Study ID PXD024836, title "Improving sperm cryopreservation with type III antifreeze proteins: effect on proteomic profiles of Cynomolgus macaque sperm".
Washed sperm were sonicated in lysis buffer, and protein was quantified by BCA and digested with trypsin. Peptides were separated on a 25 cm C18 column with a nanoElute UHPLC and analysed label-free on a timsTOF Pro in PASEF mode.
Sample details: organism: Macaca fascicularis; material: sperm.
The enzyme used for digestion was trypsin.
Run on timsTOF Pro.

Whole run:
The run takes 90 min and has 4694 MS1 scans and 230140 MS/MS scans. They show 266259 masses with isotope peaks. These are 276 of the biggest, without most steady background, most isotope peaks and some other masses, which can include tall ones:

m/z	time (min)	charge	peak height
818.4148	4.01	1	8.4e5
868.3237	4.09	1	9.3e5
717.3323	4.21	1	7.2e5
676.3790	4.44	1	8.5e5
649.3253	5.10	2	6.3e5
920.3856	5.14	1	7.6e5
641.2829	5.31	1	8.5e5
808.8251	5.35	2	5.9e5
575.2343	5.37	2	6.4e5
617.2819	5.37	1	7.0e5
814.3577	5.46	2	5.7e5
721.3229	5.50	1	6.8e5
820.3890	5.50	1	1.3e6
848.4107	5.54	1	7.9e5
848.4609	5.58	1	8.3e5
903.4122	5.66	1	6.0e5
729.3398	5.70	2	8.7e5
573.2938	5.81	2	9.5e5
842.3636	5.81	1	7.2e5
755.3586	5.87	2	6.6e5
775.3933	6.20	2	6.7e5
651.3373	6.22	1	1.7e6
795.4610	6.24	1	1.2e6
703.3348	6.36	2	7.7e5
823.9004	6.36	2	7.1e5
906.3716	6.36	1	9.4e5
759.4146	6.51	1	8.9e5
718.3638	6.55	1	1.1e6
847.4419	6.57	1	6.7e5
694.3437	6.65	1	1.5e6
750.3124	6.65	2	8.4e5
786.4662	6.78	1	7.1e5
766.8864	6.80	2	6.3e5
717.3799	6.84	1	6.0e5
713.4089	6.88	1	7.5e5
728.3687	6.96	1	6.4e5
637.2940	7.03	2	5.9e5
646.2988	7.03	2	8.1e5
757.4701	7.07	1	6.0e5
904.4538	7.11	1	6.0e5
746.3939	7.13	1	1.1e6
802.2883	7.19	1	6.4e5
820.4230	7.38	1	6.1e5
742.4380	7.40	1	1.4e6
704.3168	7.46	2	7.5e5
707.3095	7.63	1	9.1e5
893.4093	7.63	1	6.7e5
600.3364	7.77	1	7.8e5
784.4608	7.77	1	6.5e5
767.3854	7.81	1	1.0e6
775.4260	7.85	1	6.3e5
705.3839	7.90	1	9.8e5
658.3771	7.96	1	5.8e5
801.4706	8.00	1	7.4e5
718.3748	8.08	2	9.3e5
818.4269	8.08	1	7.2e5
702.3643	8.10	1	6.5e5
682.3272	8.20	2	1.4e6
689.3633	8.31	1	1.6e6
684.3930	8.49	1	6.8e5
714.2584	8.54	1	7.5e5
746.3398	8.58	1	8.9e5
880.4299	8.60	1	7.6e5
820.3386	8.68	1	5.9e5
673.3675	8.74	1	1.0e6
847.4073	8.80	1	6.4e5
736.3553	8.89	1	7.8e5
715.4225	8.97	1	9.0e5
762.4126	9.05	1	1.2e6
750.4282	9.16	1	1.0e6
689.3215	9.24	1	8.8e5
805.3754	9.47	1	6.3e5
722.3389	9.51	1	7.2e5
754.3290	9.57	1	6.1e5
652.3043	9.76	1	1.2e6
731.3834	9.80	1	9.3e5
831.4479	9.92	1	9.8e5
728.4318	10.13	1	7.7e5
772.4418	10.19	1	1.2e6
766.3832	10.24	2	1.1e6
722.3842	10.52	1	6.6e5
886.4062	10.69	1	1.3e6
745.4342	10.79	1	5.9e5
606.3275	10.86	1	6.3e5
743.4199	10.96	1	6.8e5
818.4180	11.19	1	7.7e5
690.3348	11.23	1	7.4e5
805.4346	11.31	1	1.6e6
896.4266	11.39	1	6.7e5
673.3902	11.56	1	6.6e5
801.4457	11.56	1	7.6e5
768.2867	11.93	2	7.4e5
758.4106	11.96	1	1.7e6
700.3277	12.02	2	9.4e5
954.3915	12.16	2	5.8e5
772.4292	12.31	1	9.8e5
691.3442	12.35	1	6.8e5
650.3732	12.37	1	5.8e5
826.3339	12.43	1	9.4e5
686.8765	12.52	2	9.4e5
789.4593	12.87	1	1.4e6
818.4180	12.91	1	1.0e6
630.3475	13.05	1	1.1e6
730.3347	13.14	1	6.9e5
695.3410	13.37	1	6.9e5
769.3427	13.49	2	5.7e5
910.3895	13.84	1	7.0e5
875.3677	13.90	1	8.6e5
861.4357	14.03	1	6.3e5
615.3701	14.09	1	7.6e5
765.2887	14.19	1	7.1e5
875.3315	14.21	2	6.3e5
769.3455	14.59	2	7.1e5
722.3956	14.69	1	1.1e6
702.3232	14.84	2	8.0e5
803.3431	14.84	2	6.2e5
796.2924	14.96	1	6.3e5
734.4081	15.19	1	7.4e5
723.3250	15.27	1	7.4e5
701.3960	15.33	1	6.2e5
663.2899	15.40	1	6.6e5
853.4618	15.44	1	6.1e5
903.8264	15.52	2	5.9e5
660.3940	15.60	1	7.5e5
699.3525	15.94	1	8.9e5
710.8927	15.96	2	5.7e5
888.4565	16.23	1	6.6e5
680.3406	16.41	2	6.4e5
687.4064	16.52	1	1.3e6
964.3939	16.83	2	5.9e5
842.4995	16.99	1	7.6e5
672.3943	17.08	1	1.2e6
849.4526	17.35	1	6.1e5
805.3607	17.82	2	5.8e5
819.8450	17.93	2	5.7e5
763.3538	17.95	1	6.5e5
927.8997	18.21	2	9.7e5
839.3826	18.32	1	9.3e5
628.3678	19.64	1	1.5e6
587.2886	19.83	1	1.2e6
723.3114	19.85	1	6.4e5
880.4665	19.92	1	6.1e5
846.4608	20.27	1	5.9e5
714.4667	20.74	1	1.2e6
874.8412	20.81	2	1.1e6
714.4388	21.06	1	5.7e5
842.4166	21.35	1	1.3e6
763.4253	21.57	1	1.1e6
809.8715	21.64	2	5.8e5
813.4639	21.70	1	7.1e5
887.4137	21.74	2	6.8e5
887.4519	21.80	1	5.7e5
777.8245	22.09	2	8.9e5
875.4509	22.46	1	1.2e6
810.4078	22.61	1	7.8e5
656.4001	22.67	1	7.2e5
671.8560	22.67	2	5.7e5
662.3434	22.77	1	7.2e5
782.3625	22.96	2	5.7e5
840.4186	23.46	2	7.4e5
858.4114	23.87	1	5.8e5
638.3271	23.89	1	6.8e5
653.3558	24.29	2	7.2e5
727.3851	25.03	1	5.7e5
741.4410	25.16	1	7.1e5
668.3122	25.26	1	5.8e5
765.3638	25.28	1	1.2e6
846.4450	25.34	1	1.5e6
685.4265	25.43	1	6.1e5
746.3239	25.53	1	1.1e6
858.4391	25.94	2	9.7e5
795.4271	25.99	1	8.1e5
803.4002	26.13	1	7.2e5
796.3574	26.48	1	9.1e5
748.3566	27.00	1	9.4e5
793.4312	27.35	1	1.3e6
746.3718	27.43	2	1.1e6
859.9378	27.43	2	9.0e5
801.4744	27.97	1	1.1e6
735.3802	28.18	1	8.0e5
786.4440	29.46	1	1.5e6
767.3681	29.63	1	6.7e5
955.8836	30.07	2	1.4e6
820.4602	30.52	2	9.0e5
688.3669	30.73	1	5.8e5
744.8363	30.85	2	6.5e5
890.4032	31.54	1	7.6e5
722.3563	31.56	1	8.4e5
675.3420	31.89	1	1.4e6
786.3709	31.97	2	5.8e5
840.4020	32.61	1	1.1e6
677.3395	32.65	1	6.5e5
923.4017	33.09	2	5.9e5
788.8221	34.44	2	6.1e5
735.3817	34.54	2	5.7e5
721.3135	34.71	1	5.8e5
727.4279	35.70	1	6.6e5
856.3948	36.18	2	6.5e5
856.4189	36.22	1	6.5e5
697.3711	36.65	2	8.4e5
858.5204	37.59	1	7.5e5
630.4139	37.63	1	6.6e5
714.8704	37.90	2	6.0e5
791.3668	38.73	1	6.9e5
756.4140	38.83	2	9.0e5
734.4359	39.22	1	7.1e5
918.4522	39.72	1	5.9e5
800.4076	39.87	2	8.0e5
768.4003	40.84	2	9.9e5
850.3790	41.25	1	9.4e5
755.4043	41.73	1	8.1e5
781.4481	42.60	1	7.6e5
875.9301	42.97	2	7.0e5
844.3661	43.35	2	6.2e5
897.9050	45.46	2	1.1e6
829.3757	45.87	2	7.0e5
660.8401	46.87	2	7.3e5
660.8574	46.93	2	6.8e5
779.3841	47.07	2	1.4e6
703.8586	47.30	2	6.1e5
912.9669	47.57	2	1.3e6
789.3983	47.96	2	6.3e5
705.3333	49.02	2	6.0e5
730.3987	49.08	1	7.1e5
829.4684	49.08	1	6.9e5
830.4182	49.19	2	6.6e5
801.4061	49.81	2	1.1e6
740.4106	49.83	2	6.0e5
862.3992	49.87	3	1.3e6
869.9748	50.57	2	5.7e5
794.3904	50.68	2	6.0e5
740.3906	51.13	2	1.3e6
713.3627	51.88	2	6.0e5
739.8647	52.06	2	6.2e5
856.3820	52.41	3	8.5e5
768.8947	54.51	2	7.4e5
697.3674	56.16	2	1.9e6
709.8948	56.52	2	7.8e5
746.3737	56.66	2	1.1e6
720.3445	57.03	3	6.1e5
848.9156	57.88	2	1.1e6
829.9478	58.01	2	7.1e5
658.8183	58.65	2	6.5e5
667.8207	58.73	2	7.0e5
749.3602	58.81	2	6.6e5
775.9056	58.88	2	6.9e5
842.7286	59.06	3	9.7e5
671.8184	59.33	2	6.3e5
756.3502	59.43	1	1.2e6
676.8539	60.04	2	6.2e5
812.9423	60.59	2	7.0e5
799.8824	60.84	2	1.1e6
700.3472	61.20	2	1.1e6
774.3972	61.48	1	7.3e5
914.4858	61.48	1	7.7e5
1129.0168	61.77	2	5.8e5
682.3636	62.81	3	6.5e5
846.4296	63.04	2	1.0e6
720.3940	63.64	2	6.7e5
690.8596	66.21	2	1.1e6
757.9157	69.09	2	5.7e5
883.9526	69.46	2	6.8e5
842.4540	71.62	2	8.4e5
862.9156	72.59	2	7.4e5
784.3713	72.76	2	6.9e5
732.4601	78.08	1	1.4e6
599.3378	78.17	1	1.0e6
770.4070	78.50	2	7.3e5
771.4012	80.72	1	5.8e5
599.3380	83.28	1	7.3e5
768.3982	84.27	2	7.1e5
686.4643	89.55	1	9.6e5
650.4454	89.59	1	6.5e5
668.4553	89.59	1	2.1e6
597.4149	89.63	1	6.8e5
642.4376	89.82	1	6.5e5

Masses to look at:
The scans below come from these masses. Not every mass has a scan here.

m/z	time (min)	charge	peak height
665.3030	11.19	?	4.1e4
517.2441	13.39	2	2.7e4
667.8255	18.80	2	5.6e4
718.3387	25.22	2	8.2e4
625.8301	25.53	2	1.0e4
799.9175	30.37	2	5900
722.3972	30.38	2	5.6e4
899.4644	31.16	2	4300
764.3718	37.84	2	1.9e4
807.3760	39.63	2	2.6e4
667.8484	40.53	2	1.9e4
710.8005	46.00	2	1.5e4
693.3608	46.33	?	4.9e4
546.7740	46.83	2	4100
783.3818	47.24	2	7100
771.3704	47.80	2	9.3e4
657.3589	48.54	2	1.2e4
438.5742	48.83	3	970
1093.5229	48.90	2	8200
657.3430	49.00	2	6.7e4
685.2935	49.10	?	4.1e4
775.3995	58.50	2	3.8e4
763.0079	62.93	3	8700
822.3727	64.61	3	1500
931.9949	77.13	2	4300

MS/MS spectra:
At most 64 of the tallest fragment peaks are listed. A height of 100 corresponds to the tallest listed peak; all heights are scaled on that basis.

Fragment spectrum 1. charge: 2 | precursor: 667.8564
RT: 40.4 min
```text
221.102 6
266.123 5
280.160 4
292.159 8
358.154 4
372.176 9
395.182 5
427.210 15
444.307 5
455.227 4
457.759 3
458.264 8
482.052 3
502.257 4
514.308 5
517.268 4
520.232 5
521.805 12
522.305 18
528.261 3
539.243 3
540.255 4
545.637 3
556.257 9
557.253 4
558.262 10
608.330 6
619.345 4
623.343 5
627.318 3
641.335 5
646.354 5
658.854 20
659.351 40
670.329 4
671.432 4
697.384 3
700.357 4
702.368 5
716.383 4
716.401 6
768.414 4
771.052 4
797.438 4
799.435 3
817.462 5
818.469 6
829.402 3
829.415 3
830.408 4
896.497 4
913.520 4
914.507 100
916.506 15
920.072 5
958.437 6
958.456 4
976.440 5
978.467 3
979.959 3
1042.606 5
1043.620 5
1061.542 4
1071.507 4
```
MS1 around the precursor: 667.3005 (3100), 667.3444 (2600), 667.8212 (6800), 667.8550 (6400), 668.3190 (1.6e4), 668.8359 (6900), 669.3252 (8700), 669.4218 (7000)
Annotated peaks:
817.46 y7
914.51 y8 +P
457.76 y8²⁺
1042.61 y9 +K
521.81 y9²⁺
896.50 y8-H2O
700.36 b6-H2O
829.40 b7-H2O
958.44 b8-H2O
658.85 parent-H2O²⁺
659.35 parent-NH3²⁺
556.26 int PTVEE
830.41 b7-H2O isotope
Possible identities: {"EYKPTVEEIVK": "70%", "something else": "30%"}

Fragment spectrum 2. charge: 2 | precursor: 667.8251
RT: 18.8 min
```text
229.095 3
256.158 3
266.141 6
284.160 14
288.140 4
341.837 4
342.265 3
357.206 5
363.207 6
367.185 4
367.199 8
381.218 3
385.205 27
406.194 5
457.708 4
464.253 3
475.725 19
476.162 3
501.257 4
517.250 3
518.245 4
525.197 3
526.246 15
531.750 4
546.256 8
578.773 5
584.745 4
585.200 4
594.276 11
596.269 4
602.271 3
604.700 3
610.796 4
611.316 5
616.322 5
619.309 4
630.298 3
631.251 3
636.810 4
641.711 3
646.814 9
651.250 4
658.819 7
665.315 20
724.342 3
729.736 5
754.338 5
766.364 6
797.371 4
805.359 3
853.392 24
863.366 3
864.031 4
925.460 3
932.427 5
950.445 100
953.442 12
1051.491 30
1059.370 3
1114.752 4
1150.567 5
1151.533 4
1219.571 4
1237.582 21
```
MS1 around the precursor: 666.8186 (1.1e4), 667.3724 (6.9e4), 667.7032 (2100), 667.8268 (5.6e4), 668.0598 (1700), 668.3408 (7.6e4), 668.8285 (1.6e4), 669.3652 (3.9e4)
Annotated peaks:
594.28 y6
665.32 y7 +A
766.36 y8 +T
853.39 y9 +S
950.45 y10 +P
475.73 y10²⁺
1051.49 y11 +T
526.25 y11²⁺
1150.57 y12 +V
1237.58 y13 +S
619.31 y13²⁺
284.16 b3 +PSV
385.21 b4 +T
932.43 y10-H2O
517.25 y11-H2O²⁺
1219.57 y13-H2O
610.80 y13-NH3²⁺
367.20 b4-H2O
464.25 b5-H2O
658.82 parent-H2O²⁺
Possible identities: {"PSVTPSTAGSSSTR": "99%"}

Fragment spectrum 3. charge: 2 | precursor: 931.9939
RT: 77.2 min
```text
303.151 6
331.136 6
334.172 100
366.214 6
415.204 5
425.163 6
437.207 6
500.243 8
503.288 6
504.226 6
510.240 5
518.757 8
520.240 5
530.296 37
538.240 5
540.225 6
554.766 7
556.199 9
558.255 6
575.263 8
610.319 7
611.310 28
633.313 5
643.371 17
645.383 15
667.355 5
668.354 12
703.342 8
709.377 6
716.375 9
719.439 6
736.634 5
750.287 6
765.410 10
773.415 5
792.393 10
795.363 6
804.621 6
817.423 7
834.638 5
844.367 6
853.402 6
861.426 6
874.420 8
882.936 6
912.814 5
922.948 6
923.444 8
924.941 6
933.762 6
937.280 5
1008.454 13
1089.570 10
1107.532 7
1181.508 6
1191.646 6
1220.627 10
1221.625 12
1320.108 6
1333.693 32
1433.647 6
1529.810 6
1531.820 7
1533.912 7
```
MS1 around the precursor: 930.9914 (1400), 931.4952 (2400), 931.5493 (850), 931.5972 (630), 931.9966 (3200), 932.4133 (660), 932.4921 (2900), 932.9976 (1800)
Annotated peaks:
334.17 y3 +PAF
530.30 y5 +PV
643.37 y6 +L
437.21 b4
792.39 b8
1008.45 b10 +SE
1107.53 b11 +V
1220.63 b12 +I
1333.69 b13 +L
667.36 b13²⁺
1529.81 b15 +PV
765.41 b15²⁺
861.43 b9-H2O
1221.63 b12 isotope
Possible identities: {"HIADLAGNSEVILPVPAF": "90%"}

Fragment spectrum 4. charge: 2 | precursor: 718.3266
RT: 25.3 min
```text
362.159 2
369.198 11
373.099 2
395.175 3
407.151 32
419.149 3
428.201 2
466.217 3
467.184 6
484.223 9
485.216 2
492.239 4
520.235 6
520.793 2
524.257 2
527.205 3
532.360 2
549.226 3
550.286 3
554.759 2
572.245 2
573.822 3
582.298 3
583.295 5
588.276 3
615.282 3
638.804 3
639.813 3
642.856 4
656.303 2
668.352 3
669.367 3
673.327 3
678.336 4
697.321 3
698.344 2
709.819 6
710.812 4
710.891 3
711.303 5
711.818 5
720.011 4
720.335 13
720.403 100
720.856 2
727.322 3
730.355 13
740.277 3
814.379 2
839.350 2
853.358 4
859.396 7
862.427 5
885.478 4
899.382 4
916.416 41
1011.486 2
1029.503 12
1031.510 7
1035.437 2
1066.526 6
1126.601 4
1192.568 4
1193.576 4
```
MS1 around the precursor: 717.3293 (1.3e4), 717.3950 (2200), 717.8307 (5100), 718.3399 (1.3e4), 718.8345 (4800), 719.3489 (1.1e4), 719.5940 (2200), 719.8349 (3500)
Annotated peaks:
369.20 y3 +GHR
484.22 y4 +N[Deamidated]
583.30 y5 +V
730.36 y6 +F
859.40 y7 +E
916.42 y8 +G
1029.50 y9 +I
1192.57 y10 +Y
407.15 b3 +NEY
520.24 b4 +I
853.36 b7 +GEF
899.38 y8-NH3
1011.49 y9-H2O
588.28 y10-NH3²⁺
492.24 a4
709.82 parent-NH3²⁺
1193.58 y10 isotope
Possible identities: {"NEYIGEFVN[Deamidated]GHR": "99%"}

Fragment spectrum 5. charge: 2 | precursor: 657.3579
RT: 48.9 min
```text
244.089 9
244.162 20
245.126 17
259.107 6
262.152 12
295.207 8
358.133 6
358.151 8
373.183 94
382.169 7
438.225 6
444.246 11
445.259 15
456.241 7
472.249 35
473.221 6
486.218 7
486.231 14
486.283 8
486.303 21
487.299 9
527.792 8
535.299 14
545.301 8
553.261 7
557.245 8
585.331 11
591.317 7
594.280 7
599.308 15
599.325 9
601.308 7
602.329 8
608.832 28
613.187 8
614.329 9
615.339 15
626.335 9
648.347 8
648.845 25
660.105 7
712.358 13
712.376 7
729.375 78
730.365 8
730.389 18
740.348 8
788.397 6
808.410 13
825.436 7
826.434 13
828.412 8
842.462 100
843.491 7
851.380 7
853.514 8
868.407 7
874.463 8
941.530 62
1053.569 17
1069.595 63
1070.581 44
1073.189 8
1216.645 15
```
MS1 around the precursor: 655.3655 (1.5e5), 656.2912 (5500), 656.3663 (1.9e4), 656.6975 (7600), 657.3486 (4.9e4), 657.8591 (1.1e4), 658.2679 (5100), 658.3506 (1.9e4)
Annotated peaks:
244.16 y2 +PK
486.30 y5 +GGK
615.34 y6 +E
729.38 y7 +N
842.46 y8 +I
941.53 y9 +V
1069.60 y10 +Q
535.30 y10²⁺
1216.65 y11 +F
608.83 y11²⁺
245.13 b2 +PF
373.18 b3 +Q
472.25 b4 +V
585.33 b5 +I
828.41 b7 +NE
712.36 y7-NH3
825.44 y8-NH3
868.41 b8-NH3
648.35 parent-H2O²⁺
648.85 parent-NH3²⁺
244.09 int NE
358.13 int NEGG
456.24 int VINE
Possible identities: {"PFQVINEGGKPK": "99%"}

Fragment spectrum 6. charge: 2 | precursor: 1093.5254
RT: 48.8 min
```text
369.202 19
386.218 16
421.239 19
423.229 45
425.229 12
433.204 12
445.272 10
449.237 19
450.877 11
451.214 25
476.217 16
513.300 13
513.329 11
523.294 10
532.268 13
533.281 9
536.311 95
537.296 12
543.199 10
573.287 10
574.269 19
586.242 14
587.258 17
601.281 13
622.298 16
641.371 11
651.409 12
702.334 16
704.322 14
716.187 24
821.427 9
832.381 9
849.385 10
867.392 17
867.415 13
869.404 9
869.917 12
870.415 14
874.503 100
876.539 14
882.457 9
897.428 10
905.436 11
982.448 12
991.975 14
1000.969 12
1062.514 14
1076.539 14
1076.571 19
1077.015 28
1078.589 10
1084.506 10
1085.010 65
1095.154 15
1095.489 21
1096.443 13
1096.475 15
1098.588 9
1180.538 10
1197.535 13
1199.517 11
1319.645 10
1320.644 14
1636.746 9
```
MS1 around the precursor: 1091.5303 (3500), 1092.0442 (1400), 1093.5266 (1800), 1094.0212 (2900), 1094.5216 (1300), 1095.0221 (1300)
Annotated peaks:
423.23 y3 +TFR
536.31 y4 +L
874.50 y7 +PQI
1076.57 y9 +SD
1319.65 y11 +NE
1636.75 y14 +STE
869.40 y15²⁺ +T
449.24 b4
867.42 b8
1197.54 b11 +NES
991.98 y17-NH3²⁺
532.27 b5-H2O
849.39 b8-H2O
421.24 a4
1084.51 parent-H2O²⁺
1085.01 parent-NH3²⁺
451.21 int SYVT
1320.64 y11 isotope
Possible identities: {"VSYVTSTENESDPQILTFR": "90%"}

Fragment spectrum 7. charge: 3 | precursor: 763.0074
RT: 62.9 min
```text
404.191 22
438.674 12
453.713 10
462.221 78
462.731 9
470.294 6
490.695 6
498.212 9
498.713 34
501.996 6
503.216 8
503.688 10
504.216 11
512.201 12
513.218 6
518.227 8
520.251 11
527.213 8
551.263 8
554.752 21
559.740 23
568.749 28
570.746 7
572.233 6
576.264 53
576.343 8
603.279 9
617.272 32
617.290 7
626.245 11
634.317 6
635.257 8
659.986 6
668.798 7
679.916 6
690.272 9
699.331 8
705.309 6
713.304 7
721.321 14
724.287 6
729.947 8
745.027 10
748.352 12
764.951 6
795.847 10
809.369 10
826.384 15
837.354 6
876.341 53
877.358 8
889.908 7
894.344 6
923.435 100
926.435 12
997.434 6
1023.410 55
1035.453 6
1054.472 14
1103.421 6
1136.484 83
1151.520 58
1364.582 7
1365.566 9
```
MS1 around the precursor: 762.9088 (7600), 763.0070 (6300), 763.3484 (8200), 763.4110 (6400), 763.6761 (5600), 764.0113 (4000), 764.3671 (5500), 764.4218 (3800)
Annotated peaks:
404.19 y3 +PC[Carbamidomethyl]K
551.26 y4 +F
826.38 y6 +QF
923.44 y7 +P
462.22 y7²⁺
1054.47 y8 +M
1151.52 y9 +P
576.26 y9²⁺
527.21 b5
690.27 b6 +Y
876.34 b8 +GE
438.67 b8²⁺
1023.41 b9 +F
512.20 b9²⁺
1136.48 b10 +L
568.75 b10²⁺
617.27 b11²⁺ +P
1364.58 b12 +M
809.37 y6-NH3
453.71 y7-NH3²⁺
503.69 b9-NH3²⁺
559.74 b10-H2O²⁺
520.25 int PQFF
Possible identities: {"TNSSHYGEFLPMPQFFPC[Carbamidomethyl]K": "99%"}

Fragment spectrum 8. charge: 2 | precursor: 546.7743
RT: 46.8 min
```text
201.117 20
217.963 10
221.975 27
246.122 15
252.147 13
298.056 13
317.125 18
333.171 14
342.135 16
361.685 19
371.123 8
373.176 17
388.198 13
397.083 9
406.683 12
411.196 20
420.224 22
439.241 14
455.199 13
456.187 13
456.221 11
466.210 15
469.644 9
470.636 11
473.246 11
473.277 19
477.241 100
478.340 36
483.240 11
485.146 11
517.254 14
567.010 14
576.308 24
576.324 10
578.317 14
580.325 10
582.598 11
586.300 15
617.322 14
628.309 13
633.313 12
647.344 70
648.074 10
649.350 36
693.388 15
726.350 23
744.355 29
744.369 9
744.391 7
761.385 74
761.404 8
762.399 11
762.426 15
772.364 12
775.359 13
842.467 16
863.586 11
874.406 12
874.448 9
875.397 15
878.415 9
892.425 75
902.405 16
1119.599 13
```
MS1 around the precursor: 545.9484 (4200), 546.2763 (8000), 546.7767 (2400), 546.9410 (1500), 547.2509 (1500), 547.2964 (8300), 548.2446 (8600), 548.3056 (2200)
Annotated peaks:
420.22 y3 +C[Carbamidomethyl]LK
477.24 y4 +G
576.32 y5 +V
647.34 y6 +A
761.40 y7 +N
892.43 y8 +M
517.25 b5
744.37 y7-NH3
875.40 y8-NH3
317.13 int MNA
Possible identities: {"SLMNAVGC[Carbamidomethyl]LK": "99%"}

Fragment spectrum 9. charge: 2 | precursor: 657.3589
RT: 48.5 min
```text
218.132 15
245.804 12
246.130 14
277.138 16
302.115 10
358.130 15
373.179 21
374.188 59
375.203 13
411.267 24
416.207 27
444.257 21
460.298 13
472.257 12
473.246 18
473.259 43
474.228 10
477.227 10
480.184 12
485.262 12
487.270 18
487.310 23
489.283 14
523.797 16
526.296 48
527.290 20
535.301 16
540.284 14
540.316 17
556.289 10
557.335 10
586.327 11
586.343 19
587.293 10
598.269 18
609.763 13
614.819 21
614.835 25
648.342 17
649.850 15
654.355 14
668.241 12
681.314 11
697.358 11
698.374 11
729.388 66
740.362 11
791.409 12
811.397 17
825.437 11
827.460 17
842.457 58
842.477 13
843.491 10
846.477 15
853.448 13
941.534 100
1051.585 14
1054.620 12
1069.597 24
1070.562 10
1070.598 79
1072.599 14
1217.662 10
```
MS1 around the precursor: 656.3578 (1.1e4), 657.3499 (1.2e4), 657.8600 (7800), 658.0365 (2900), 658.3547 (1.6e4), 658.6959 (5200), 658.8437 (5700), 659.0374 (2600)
The same precursor as scan 5 and at about the same time. Shared peaks include scan 5's b4, y7, y8, y9, y10 and y10²⁺.
Annotated peaks:
729.39 y7
842.48 y8 +I
941.53 y9 +V
1069.60 y10 +Q
535.30 y10²⁺
472.26 b4
1070.56 b10
825.44 y8-NH3
1051.59 y10-H2O
526.30 y10-H2O²⁺
811.40 b7-NH3
444.26 a4
375.20 int FQV
Possible identities: {"PFQVINEGGKPK": "85%", "something else": "15%"}

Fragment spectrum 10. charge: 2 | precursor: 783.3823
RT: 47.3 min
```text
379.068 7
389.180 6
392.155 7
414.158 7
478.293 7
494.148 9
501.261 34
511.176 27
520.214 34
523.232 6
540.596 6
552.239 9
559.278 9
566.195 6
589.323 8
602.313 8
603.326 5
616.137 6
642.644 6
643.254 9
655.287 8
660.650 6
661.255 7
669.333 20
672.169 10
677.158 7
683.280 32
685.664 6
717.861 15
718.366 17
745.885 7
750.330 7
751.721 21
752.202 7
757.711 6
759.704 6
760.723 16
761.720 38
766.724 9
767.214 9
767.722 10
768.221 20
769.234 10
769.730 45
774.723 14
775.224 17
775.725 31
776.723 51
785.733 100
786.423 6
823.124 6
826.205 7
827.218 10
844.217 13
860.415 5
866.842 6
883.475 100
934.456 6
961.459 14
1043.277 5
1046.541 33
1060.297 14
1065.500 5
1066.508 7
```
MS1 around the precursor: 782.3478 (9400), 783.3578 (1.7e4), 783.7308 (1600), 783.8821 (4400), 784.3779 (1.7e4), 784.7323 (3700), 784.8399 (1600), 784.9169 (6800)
Annotated peaks:
501.26 y4
602.31 y5 +T
786.42 y7 +AL
883.48 y8 +P
1046.54 y9 +Y
669.33 y11²⁺ +YQ
717.86 y12²⁺ +P
392.16 b3 +MPY
520.21 b4 +Q
683.28 b5 +Y
1065.50 b9
655.29 a5
389.18 int PYQ
552.24 int PYQY
718.37 y12²⁺ isotope
Possible identities: {"MPYQYPALTPEQK": "99%"}

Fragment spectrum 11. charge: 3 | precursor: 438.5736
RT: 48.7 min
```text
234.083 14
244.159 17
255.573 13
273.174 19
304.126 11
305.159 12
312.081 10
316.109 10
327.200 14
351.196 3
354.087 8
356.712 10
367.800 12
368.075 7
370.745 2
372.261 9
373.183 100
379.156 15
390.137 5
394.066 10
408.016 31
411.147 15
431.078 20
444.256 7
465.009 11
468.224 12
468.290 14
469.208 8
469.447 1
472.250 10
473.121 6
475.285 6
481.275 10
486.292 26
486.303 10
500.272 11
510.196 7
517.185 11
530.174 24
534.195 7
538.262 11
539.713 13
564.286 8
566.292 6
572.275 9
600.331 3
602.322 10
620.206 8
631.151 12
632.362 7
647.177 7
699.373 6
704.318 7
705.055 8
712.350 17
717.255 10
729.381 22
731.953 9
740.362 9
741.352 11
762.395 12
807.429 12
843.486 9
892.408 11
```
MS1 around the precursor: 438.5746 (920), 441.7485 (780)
The same neutral mass as scan 5, at another charge and at about the same time. The peaks in common include that scan's b3, b4, y5 and y7.
Annotated peaks:
486.30 y5
729.38 y7 +NE
373.18 b3 +PFQ
472.25 b4 +V
699.37 b6 +IN
712.35 y7-NH3
444.26 a4
327.20 int VIN
Possible identities: {"PFQVINEGGKPK": "99%"}

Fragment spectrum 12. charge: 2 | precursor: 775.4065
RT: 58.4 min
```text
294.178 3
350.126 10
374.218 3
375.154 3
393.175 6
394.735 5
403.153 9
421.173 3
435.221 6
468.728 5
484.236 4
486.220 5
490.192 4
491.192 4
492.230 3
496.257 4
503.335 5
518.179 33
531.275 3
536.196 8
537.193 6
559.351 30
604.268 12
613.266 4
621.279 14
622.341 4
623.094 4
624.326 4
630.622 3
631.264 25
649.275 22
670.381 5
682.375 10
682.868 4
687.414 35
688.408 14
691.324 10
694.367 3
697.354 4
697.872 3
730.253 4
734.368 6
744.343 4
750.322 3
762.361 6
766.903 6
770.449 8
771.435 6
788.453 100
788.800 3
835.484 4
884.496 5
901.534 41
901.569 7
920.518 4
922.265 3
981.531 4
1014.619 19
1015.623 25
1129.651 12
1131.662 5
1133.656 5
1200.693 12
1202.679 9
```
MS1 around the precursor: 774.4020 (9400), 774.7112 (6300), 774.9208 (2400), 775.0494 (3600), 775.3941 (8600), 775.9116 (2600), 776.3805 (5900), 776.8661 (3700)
Annotated peaks:
559.35 y5
687.41 y6 +Q
788.45 y7 +T
394.74 y7²⁺
901.53 y8 +I
1014.62 y9 +L
1129.65 y10 +D
1200.69 y11 +A
682.38 y12²⁺ +Y
350.13 b3 +EGY
421.17 b4 +A
536.20 b5 +D
649.28 b6 +L
762.36 b7 +I
670.38 y6-NH3
770.45 y7-H2O
771.44 y7-NH3
884.50 y8-NH3
403.15 b4-H2O
518.18 b5-H2O
631.26 b6-H2O
744.34 b7-H2O
393.18 a4
734.37 a7
766.90 parent-NH3²⁺
Possible identities: {"EGYADLITQGTILR": "99%"}

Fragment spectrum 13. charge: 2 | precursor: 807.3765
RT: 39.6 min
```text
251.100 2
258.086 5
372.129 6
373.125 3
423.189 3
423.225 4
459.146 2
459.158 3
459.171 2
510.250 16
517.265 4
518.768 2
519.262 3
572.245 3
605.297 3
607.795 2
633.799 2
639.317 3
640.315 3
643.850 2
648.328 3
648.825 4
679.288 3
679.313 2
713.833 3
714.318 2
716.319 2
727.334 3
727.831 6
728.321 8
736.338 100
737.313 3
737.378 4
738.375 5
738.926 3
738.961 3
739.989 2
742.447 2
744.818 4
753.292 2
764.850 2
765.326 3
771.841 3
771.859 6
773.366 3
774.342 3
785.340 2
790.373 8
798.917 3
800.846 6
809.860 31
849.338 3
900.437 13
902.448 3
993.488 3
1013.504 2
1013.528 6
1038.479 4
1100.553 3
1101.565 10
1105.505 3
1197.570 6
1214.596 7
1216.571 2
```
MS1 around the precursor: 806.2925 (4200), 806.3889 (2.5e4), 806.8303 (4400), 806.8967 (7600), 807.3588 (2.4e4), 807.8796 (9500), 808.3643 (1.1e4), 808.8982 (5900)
Annotated peaks:
423.23 y3 +FEK
510.25 y4 +S
737.38 y6 +NI
900.44 y7 +Y
1013.53 y8 +I
1100.55 y9 +S
1214.60 y10 +N
607.80 y10²⁺
736.34 y12²⁺ +PC[Carbamidomethyl]
771.86 y13²⁺ +A
714.32 b7
1197.57 y10-NH3
679.31 y11-NH3²⁺
727.33 y12-H2O²⁺
727.83 y12-NH3²⁺
258.09 int PC[Carbamidomethyl]
372.13 int PC[Carbamidomethyl]N
572.25 int PC[Carbamidomethyl]NSI
Possible identities: {"AAPC[Carbamidomethyl]NSIYNISFEK": "99%"}

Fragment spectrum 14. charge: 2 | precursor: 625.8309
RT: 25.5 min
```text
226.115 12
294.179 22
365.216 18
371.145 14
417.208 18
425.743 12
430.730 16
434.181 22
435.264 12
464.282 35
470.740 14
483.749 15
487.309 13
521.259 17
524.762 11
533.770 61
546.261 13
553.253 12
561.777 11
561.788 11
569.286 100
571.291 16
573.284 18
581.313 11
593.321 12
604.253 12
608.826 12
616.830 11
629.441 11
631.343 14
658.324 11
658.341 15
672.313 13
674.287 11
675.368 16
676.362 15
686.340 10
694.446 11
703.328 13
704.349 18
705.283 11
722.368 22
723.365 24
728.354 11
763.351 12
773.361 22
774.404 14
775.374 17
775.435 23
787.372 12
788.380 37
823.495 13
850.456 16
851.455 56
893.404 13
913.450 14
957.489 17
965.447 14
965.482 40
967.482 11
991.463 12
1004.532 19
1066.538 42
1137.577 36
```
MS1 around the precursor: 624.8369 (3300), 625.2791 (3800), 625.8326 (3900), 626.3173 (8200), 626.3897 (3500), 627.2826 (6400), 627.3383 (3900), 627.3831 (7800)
Annotated peaks:
294.18 y2 +FK
365.22 y3 +A
464.28 y4 +V
593.32 y5 +E
722.37 y6 +E
850.46 y7 +K
425.74 y7²⁺
965.48 y8 +D
1066.54 y9 +T
533.77 y9²⁺
1137.58 y10 +A
569.29 y10²⁺
658.34 b6
787.37 b7 +E
957.49 b9 +VA
704.35 y6-H2O
524.76 y9-H2O²⁺
470.74 b9-NH3²⁺
616.83 parent-H2O²⁺
Possible identities: {"IATDKEEVAFK": "99%"}

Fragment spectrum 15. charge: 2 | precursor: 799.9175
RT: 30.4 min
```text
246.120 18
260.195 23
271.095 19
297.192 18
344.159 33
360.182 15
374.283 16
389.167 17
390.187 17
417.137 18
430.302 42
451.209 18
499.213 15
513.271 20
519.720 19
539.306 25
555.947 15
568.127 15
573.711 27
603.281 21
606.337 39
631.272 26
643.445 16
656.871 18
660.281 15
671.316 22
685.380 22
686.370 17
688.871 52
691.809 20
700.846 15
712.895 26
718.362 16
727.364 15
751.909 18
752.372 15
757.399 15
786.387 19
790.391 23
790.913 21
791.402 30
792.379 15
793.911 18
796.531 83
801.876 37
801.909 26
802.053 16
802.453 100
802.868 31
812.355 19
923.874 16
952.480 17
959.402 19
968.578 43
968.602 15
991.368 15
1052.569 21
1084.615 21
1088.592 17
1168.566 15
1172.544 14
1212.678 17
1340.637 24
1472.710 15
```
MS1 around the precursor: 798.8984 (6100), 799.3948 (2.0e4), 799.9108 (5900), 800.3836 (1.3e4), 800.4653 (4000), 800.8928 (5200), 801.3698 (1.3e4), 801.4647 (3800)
Annotated peaks:
260.20 y2 +LK
430.30 y4 +GI
796.53 y7 +RPL
968.58 y9 +GD
606.34 y11²⁺ +QD
712.90 y13²⁺ +NV
631.27 b6
959.40 b9 +GDR
499.21 b5-NH3
519.72 b10-H2O²⁺
718.36 b14-NH3²⁺
790.91 parent-H2O²⁺
791.40 parent-NH3²⁺
Possible identities: {"SSNVQDGDRPLGILK": "98%"}

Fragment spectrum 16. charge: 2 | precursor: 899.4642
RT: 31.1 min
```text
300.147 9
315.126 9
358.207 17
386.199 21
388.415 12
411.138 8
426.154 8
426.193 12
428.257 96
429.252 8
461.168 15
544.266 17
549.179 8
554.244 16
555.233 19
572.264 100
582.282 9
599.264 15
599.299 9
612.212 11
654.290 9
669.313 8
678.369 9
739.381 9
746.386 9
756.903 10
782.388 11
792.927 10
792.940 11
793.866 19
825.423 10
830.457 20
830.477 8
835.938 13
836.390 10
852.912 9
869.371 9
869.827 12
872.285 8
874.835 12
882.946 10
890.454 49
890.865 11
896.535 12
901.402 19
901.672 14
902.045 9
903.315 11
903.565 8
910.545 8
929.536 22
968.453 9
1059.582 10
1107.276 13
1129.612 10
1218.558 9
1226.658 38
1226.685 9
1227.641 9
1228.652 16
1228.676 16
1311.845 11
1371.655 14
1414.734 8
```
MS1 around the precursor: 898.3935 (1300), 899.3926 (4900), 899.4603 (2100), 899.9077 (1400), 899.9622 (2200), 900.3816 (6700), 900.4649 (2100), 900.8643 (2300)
Annotated peaks:
428.26 y4
830.48 y8
929.54 y9 +V
1129.61 y11 +AE
1226.69 y12 +P
678.37 y13²⁺ +E
386.20 b4
572.26 b6 +GE
669.31 b7 +P
968.45 b10 +AEV
426.19 b5-NH3
554.24 b6-H2O
555.23 b6-NH3
358.21 a4
544.27 a6
890.45 parent-H2O²⁺
599.30 int PAEVTT
Possible identities: {"QSAVGEPAEVTTTVPVGR": "90%"}

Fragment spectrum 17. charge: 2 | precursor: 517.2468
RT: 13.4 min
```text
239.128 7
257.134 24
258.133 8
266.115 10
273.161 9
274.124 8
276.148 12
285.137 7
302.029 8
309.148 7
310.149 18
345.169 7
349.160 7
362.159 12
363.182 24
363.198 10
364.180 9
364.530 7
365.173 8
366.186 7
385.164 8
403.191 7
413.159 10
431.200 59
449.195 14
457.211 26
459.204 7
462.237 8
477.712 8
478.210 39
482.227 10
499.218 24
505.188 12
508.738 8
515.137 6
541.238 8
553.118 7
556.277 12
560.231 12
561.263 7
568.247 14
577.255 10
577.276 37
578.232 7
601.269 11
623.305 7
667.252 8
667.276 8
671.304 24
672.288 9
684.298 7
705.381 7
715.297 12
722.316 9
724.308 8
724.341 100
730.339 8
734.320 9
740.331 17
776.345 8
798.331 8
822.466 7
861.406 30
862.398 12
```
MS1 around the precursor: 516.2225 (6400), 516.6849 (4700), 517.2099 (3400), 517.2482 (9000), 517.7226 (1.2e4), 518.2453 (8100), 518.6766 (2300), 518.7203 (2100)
Annotated peaks:
276.15 y2 +EK
363.18 y3 +S
478.21 y4 +D
577.28 y5 +V
724.34 y6 +F
861.41 y7 +H
431.20 y7²⁺
310.15 b3 +ATH
457.21 b4 +F
556.28 b5 +V
671.30 b6 +D
345.17 y3-H2O
740.33 b7-H2O
508.74 parent-NH3²⁺
449.20 int FVDS
Possible identities: {"ATHFVDSEK": "99%"}

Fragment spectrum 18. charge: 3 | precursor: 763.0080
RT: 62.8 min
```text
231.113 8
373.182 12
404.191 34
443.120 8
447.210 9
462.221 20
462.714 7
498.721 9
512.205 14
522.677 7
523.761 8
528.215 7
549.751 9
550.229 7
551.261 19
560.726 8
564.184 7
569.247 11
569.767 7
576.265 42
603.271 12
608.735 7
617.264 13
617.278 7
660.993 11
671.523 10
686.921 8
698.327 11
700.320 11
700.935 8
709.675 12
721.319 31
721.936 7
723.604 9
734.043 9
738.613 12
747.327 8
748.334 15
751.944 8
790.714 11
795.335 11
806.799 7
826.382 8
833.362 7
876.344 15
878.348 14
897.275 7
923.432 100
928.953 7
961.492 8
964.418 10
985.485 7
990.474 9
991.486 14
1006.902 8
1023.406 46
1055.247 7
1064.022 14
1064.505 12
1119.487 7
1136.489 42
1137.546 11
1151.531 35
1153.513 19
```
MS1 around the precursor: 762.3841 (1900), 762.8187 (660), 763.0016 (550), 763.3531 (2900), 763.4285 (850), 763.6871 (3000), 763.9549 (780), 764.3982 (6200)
Same precursor as scan 7 and at about the same time. The peaks in common include that scan's b11²⁺, y3, y4, y6, y7, y7²⁺, y9 and y9²⁺.
Annotated peaks:
404.19 y3 +PC[Carbamidomethyl]K
551.26 y4 +F
698.33 y5 +F
826.38 y6 +Q
923.43 y7 +P
462.22 y7²⁺
1151.53 y9 +PM
576.27 y9²⁺
876.34 b8
1023.41 b9 +F
512.21 b9²⁺
1136.49 b10 +L
617.28 b11²⁺ +P
373.18 int PQF
Possible identities: {"TNSSHYGEFLPMPQFFPC[Carbamidomethyl]K": "99%"}

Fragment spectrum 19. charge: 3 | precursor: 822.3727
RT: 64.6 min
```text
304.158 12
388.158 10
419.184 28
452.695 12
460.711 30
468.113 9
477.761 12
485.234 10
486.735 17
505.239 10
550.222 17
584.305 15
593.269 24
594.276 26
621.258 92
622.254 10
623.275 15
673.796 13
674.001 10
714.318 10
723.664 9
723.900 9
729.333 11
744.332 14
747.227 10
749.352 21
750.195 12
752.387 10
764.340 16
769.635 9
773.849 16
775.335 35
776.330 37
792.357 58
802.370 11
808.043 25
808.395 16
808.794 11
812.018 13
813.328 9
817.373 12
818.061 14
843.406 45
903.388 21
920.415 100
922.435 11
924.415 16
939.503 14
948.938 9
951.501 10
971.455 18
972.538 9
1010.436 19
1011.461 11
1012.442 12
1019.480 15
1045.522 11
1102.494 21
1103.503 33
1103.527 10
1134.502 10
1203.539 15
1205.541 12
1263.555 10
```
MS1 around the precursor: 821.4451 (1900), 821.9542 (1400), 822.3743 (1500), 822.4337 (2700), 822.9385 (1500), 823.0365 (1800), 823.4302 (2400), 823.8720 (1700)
Annotated peaks:
304.16 y2 +ER
419.18 y3 +D
550.22 y4 +M
621.26 y5 +A
792.36 y6 +K[Carbamyl]
920.42 y7 +Q
460.71 y7²⁺
1019.48 y8 +V
1134.50 y9 +D
584.31 b5
744.33 b6 +C[Carbamidomethyl]
843.41 b7 +V
971.46 b8 +Q
1102.49 b9 +M
1203.54 b10 +T
775.34 y6-NH3
903.39 y7-NH3
623.28 y10-NH3²⁺
673.80 y11-NH3²⁺
388.16 int C[Carbamidomethyl]VQ
Possible identities: {"LPLMEC[Carbamidomethyl]VQMTQDVQK[Carbamyl]AMDER": "90%"}

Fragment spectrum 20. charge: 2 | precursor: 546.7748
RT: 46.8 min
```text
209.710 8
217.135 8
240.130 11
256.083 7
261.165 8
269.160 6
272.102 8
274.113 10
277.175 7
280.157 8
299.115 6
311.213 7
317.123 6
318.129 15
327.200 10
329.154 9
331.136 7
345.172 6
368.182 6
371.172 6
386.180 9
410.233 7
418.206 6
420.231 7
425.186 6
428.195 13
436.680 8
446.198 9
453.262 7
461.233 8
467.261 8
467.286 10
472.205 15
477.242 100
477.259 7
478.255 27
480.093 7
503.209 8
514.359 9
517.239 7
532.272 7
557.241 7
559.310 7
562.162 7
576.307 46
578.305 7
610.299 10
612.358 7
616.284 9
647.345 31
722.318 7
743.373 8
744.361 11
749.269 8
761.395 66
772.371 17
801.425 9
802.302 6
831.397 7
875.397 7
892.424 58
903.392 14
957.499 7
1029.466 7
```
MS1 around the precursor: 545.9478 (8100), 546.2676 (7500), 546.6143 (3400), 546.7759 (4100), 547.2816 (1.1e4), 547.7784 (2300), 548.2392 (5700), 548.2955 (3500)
Same precursor as scan 8 and at about the same time. Recurring here: that scan's y3, y4, y6, y7 and y8.
Annotated peaks:
420.23 y3 +C[Carbamidomethyl]LK
477.24 y4 +G
576.31 y5 +V
647.35 y6 +A
761.40 y7 +N
892.42 y8 +M
446.20 b4
517.24 b5 +A
744.36 y7-NH3
875.40 y8-NH3
428.20 b4-H2O
418.21 a4
317.12 int MNA
331.14 int GC[Carbamidomethyl]L
Possible identities: {"SLMNAVGC[Carbamidomethyl]LK": "99%"}

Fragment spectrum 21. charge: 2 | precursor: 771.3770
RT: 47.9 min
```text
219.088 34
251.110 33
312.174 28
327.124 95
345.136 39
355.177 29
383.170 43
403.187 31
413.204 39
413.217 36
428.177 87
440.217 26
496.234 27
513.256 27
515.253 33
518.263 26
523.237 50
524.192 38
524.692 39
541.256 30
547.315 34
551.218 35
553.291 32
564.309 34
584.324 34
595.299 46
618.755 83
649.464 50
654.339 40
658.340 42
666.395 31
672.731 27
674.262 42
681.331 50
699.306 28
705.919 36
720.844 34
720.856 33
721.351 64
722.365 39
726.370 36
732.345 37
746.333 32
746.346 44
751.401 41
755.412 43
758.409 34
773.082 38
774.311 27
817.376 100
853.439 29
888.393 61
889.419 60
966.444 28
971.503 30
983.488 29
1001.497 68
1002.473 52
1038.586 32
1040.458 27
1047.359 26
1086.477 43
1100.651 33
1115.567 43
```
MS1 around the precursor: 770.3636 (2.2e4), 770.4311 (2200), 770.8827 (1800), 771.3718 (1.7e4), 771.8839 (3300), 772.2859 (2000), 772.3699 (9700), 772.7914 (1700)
Annotated peaks:
413.22 y3 +EHK
746.35 y6 +GFE
817.38 y7 +A
1001.50 y9 +LA
720.86 y13²⁺
428.18 b4
541.26 b5 +L
654.34 b6 +L
853.44 b9 +AAG
983.49 b10-NH3
Possible identities: {"TPNDLLAAGFEEHK": "99%"}

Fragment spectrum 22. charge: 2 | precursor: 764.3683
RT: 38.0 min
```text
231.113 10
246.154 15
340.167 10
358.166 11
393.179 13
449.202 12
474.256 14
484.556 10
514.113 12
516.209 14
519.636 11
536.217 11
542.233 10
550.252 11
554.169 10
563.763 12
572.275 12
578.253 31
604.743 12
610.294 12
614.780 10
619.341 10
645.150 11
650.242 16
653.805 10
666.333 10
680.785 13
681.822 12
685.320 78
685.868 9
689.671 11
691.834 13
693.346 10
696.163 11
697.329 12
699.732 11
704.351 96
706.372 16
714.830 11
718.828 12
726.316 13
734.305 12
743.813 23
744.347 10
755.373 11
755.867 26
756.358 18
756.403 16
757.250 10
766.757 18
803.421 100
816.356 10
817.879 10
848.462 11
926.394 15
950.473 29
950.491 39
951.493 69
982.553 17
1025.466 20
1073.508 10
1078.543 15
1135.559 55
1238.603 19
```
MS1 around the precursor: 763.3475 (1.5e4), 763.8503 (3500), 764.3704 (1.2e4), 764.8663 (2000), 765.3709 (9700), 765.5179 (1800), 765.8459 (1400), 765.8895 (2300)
Annotated peaks:
246.15 y2 +AR
704.35 y6
803.42 y7 +V
950.49 y8 +F
1078.54 y9 +Q
1135.56 y10 +G
393.18 b4
578.25 b6 +GQ
610.29 y11-NH3²⁺
755.37 parent-H2O²⁺
755.87 parent-NH3²⁺
Possible identities: {"SGFTGQFVTEEVAR": "90%"}

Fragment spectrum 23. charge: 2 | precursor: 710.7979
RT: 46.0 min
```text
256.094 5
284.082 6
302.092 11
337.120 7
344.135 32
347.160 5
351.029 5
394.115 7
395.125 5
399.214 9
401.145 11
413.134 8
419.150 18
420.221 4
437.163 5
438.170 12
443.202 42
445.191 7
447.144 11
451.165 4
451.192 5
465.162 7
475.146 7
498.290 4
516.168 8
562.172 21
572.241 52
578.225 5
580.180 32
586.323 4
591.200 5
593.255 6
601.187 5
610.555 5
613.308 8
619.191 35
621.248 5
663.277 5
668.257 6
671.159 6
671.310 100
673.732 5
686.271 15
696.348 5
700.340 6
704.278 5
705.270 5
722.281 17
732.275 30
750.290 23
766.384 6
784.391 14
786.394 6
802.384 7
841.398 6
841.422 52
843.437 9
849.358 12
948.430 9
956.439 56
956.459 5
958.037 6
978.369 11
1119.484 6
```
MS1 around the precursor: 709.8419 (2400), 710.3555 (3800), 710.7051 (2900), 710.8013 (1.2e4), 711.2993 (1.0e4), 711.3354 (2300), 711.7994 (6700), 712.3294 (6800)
Annotated peaks:
344.14 y3 +MGH
443.20 y4 +V
572.24 y5 +E
671.31 y6 +V
784.39 y7 +L
841.42 y8 +G
956.46 y9 +D
1119.48 y10 +Y
302.09 b3 +EGD
465.16 b4 +Y
580.18 b5 +D
750.29 b7 +GL
849.36 b8 +V
766.38 y7-H2O
284.08 b3-H2O
447.14 b4-H2O
562.17 b5-H2O
619.19 b6-H2O
732.28 b7-H2O
437.16 a4
Possible identities: {"EGDYDGLVEVMGH": "99%"}

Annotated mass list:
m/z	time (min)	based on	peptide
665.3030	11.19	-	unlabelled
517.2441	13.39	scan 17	ATHFVDSEK
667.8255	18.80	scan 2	PSVTPSTAGSSSTR
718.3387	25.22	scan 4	NEYIGEFVN[Deamidated]GHR
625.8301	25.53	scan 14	IATDKEEVAFK
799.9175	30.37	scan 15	SSNVQDGDRPLGILK
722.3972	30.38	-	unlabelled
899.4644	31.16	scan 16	QSAVGEPAEVTTTVPVGR
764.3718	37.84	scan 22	SGFTGQFVTEEVAR
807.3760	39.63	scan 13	AAPC[Carbamidomethyl]NSIYNISFEK
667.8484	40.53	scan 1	EYKPTVEEIVK (uncertain)
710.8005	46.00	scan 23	EGDYDGLVEVMGH
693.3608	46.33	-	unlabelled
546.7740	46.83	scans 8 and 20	SLMNAVGC[Carbamidomethyl]LK
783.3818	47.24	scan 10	MPYQYPALTPEQK
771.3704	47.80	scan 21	TPNDLLAAGFEEHK
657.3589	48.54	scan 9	PFQVINEGGKPK
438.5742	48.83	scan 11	PFQVINEGGKPK
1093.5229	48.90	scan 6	VSYVTSTENESDPQILTFR
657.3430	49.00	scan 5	PFQVINEGGKPK
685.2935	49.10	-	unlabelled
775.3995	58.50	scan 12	EGYADLITQGTILR
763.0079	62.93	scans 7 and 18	TNSSHYGEFLPMPQFFPC[Carbamidomethyl]K
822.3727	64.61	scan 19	LPLMEC[Carbamidomethyl]VQMTQDVQK[Carbamyl]AMDER
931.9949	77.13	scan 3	HIADLAGNSEVILPVPAF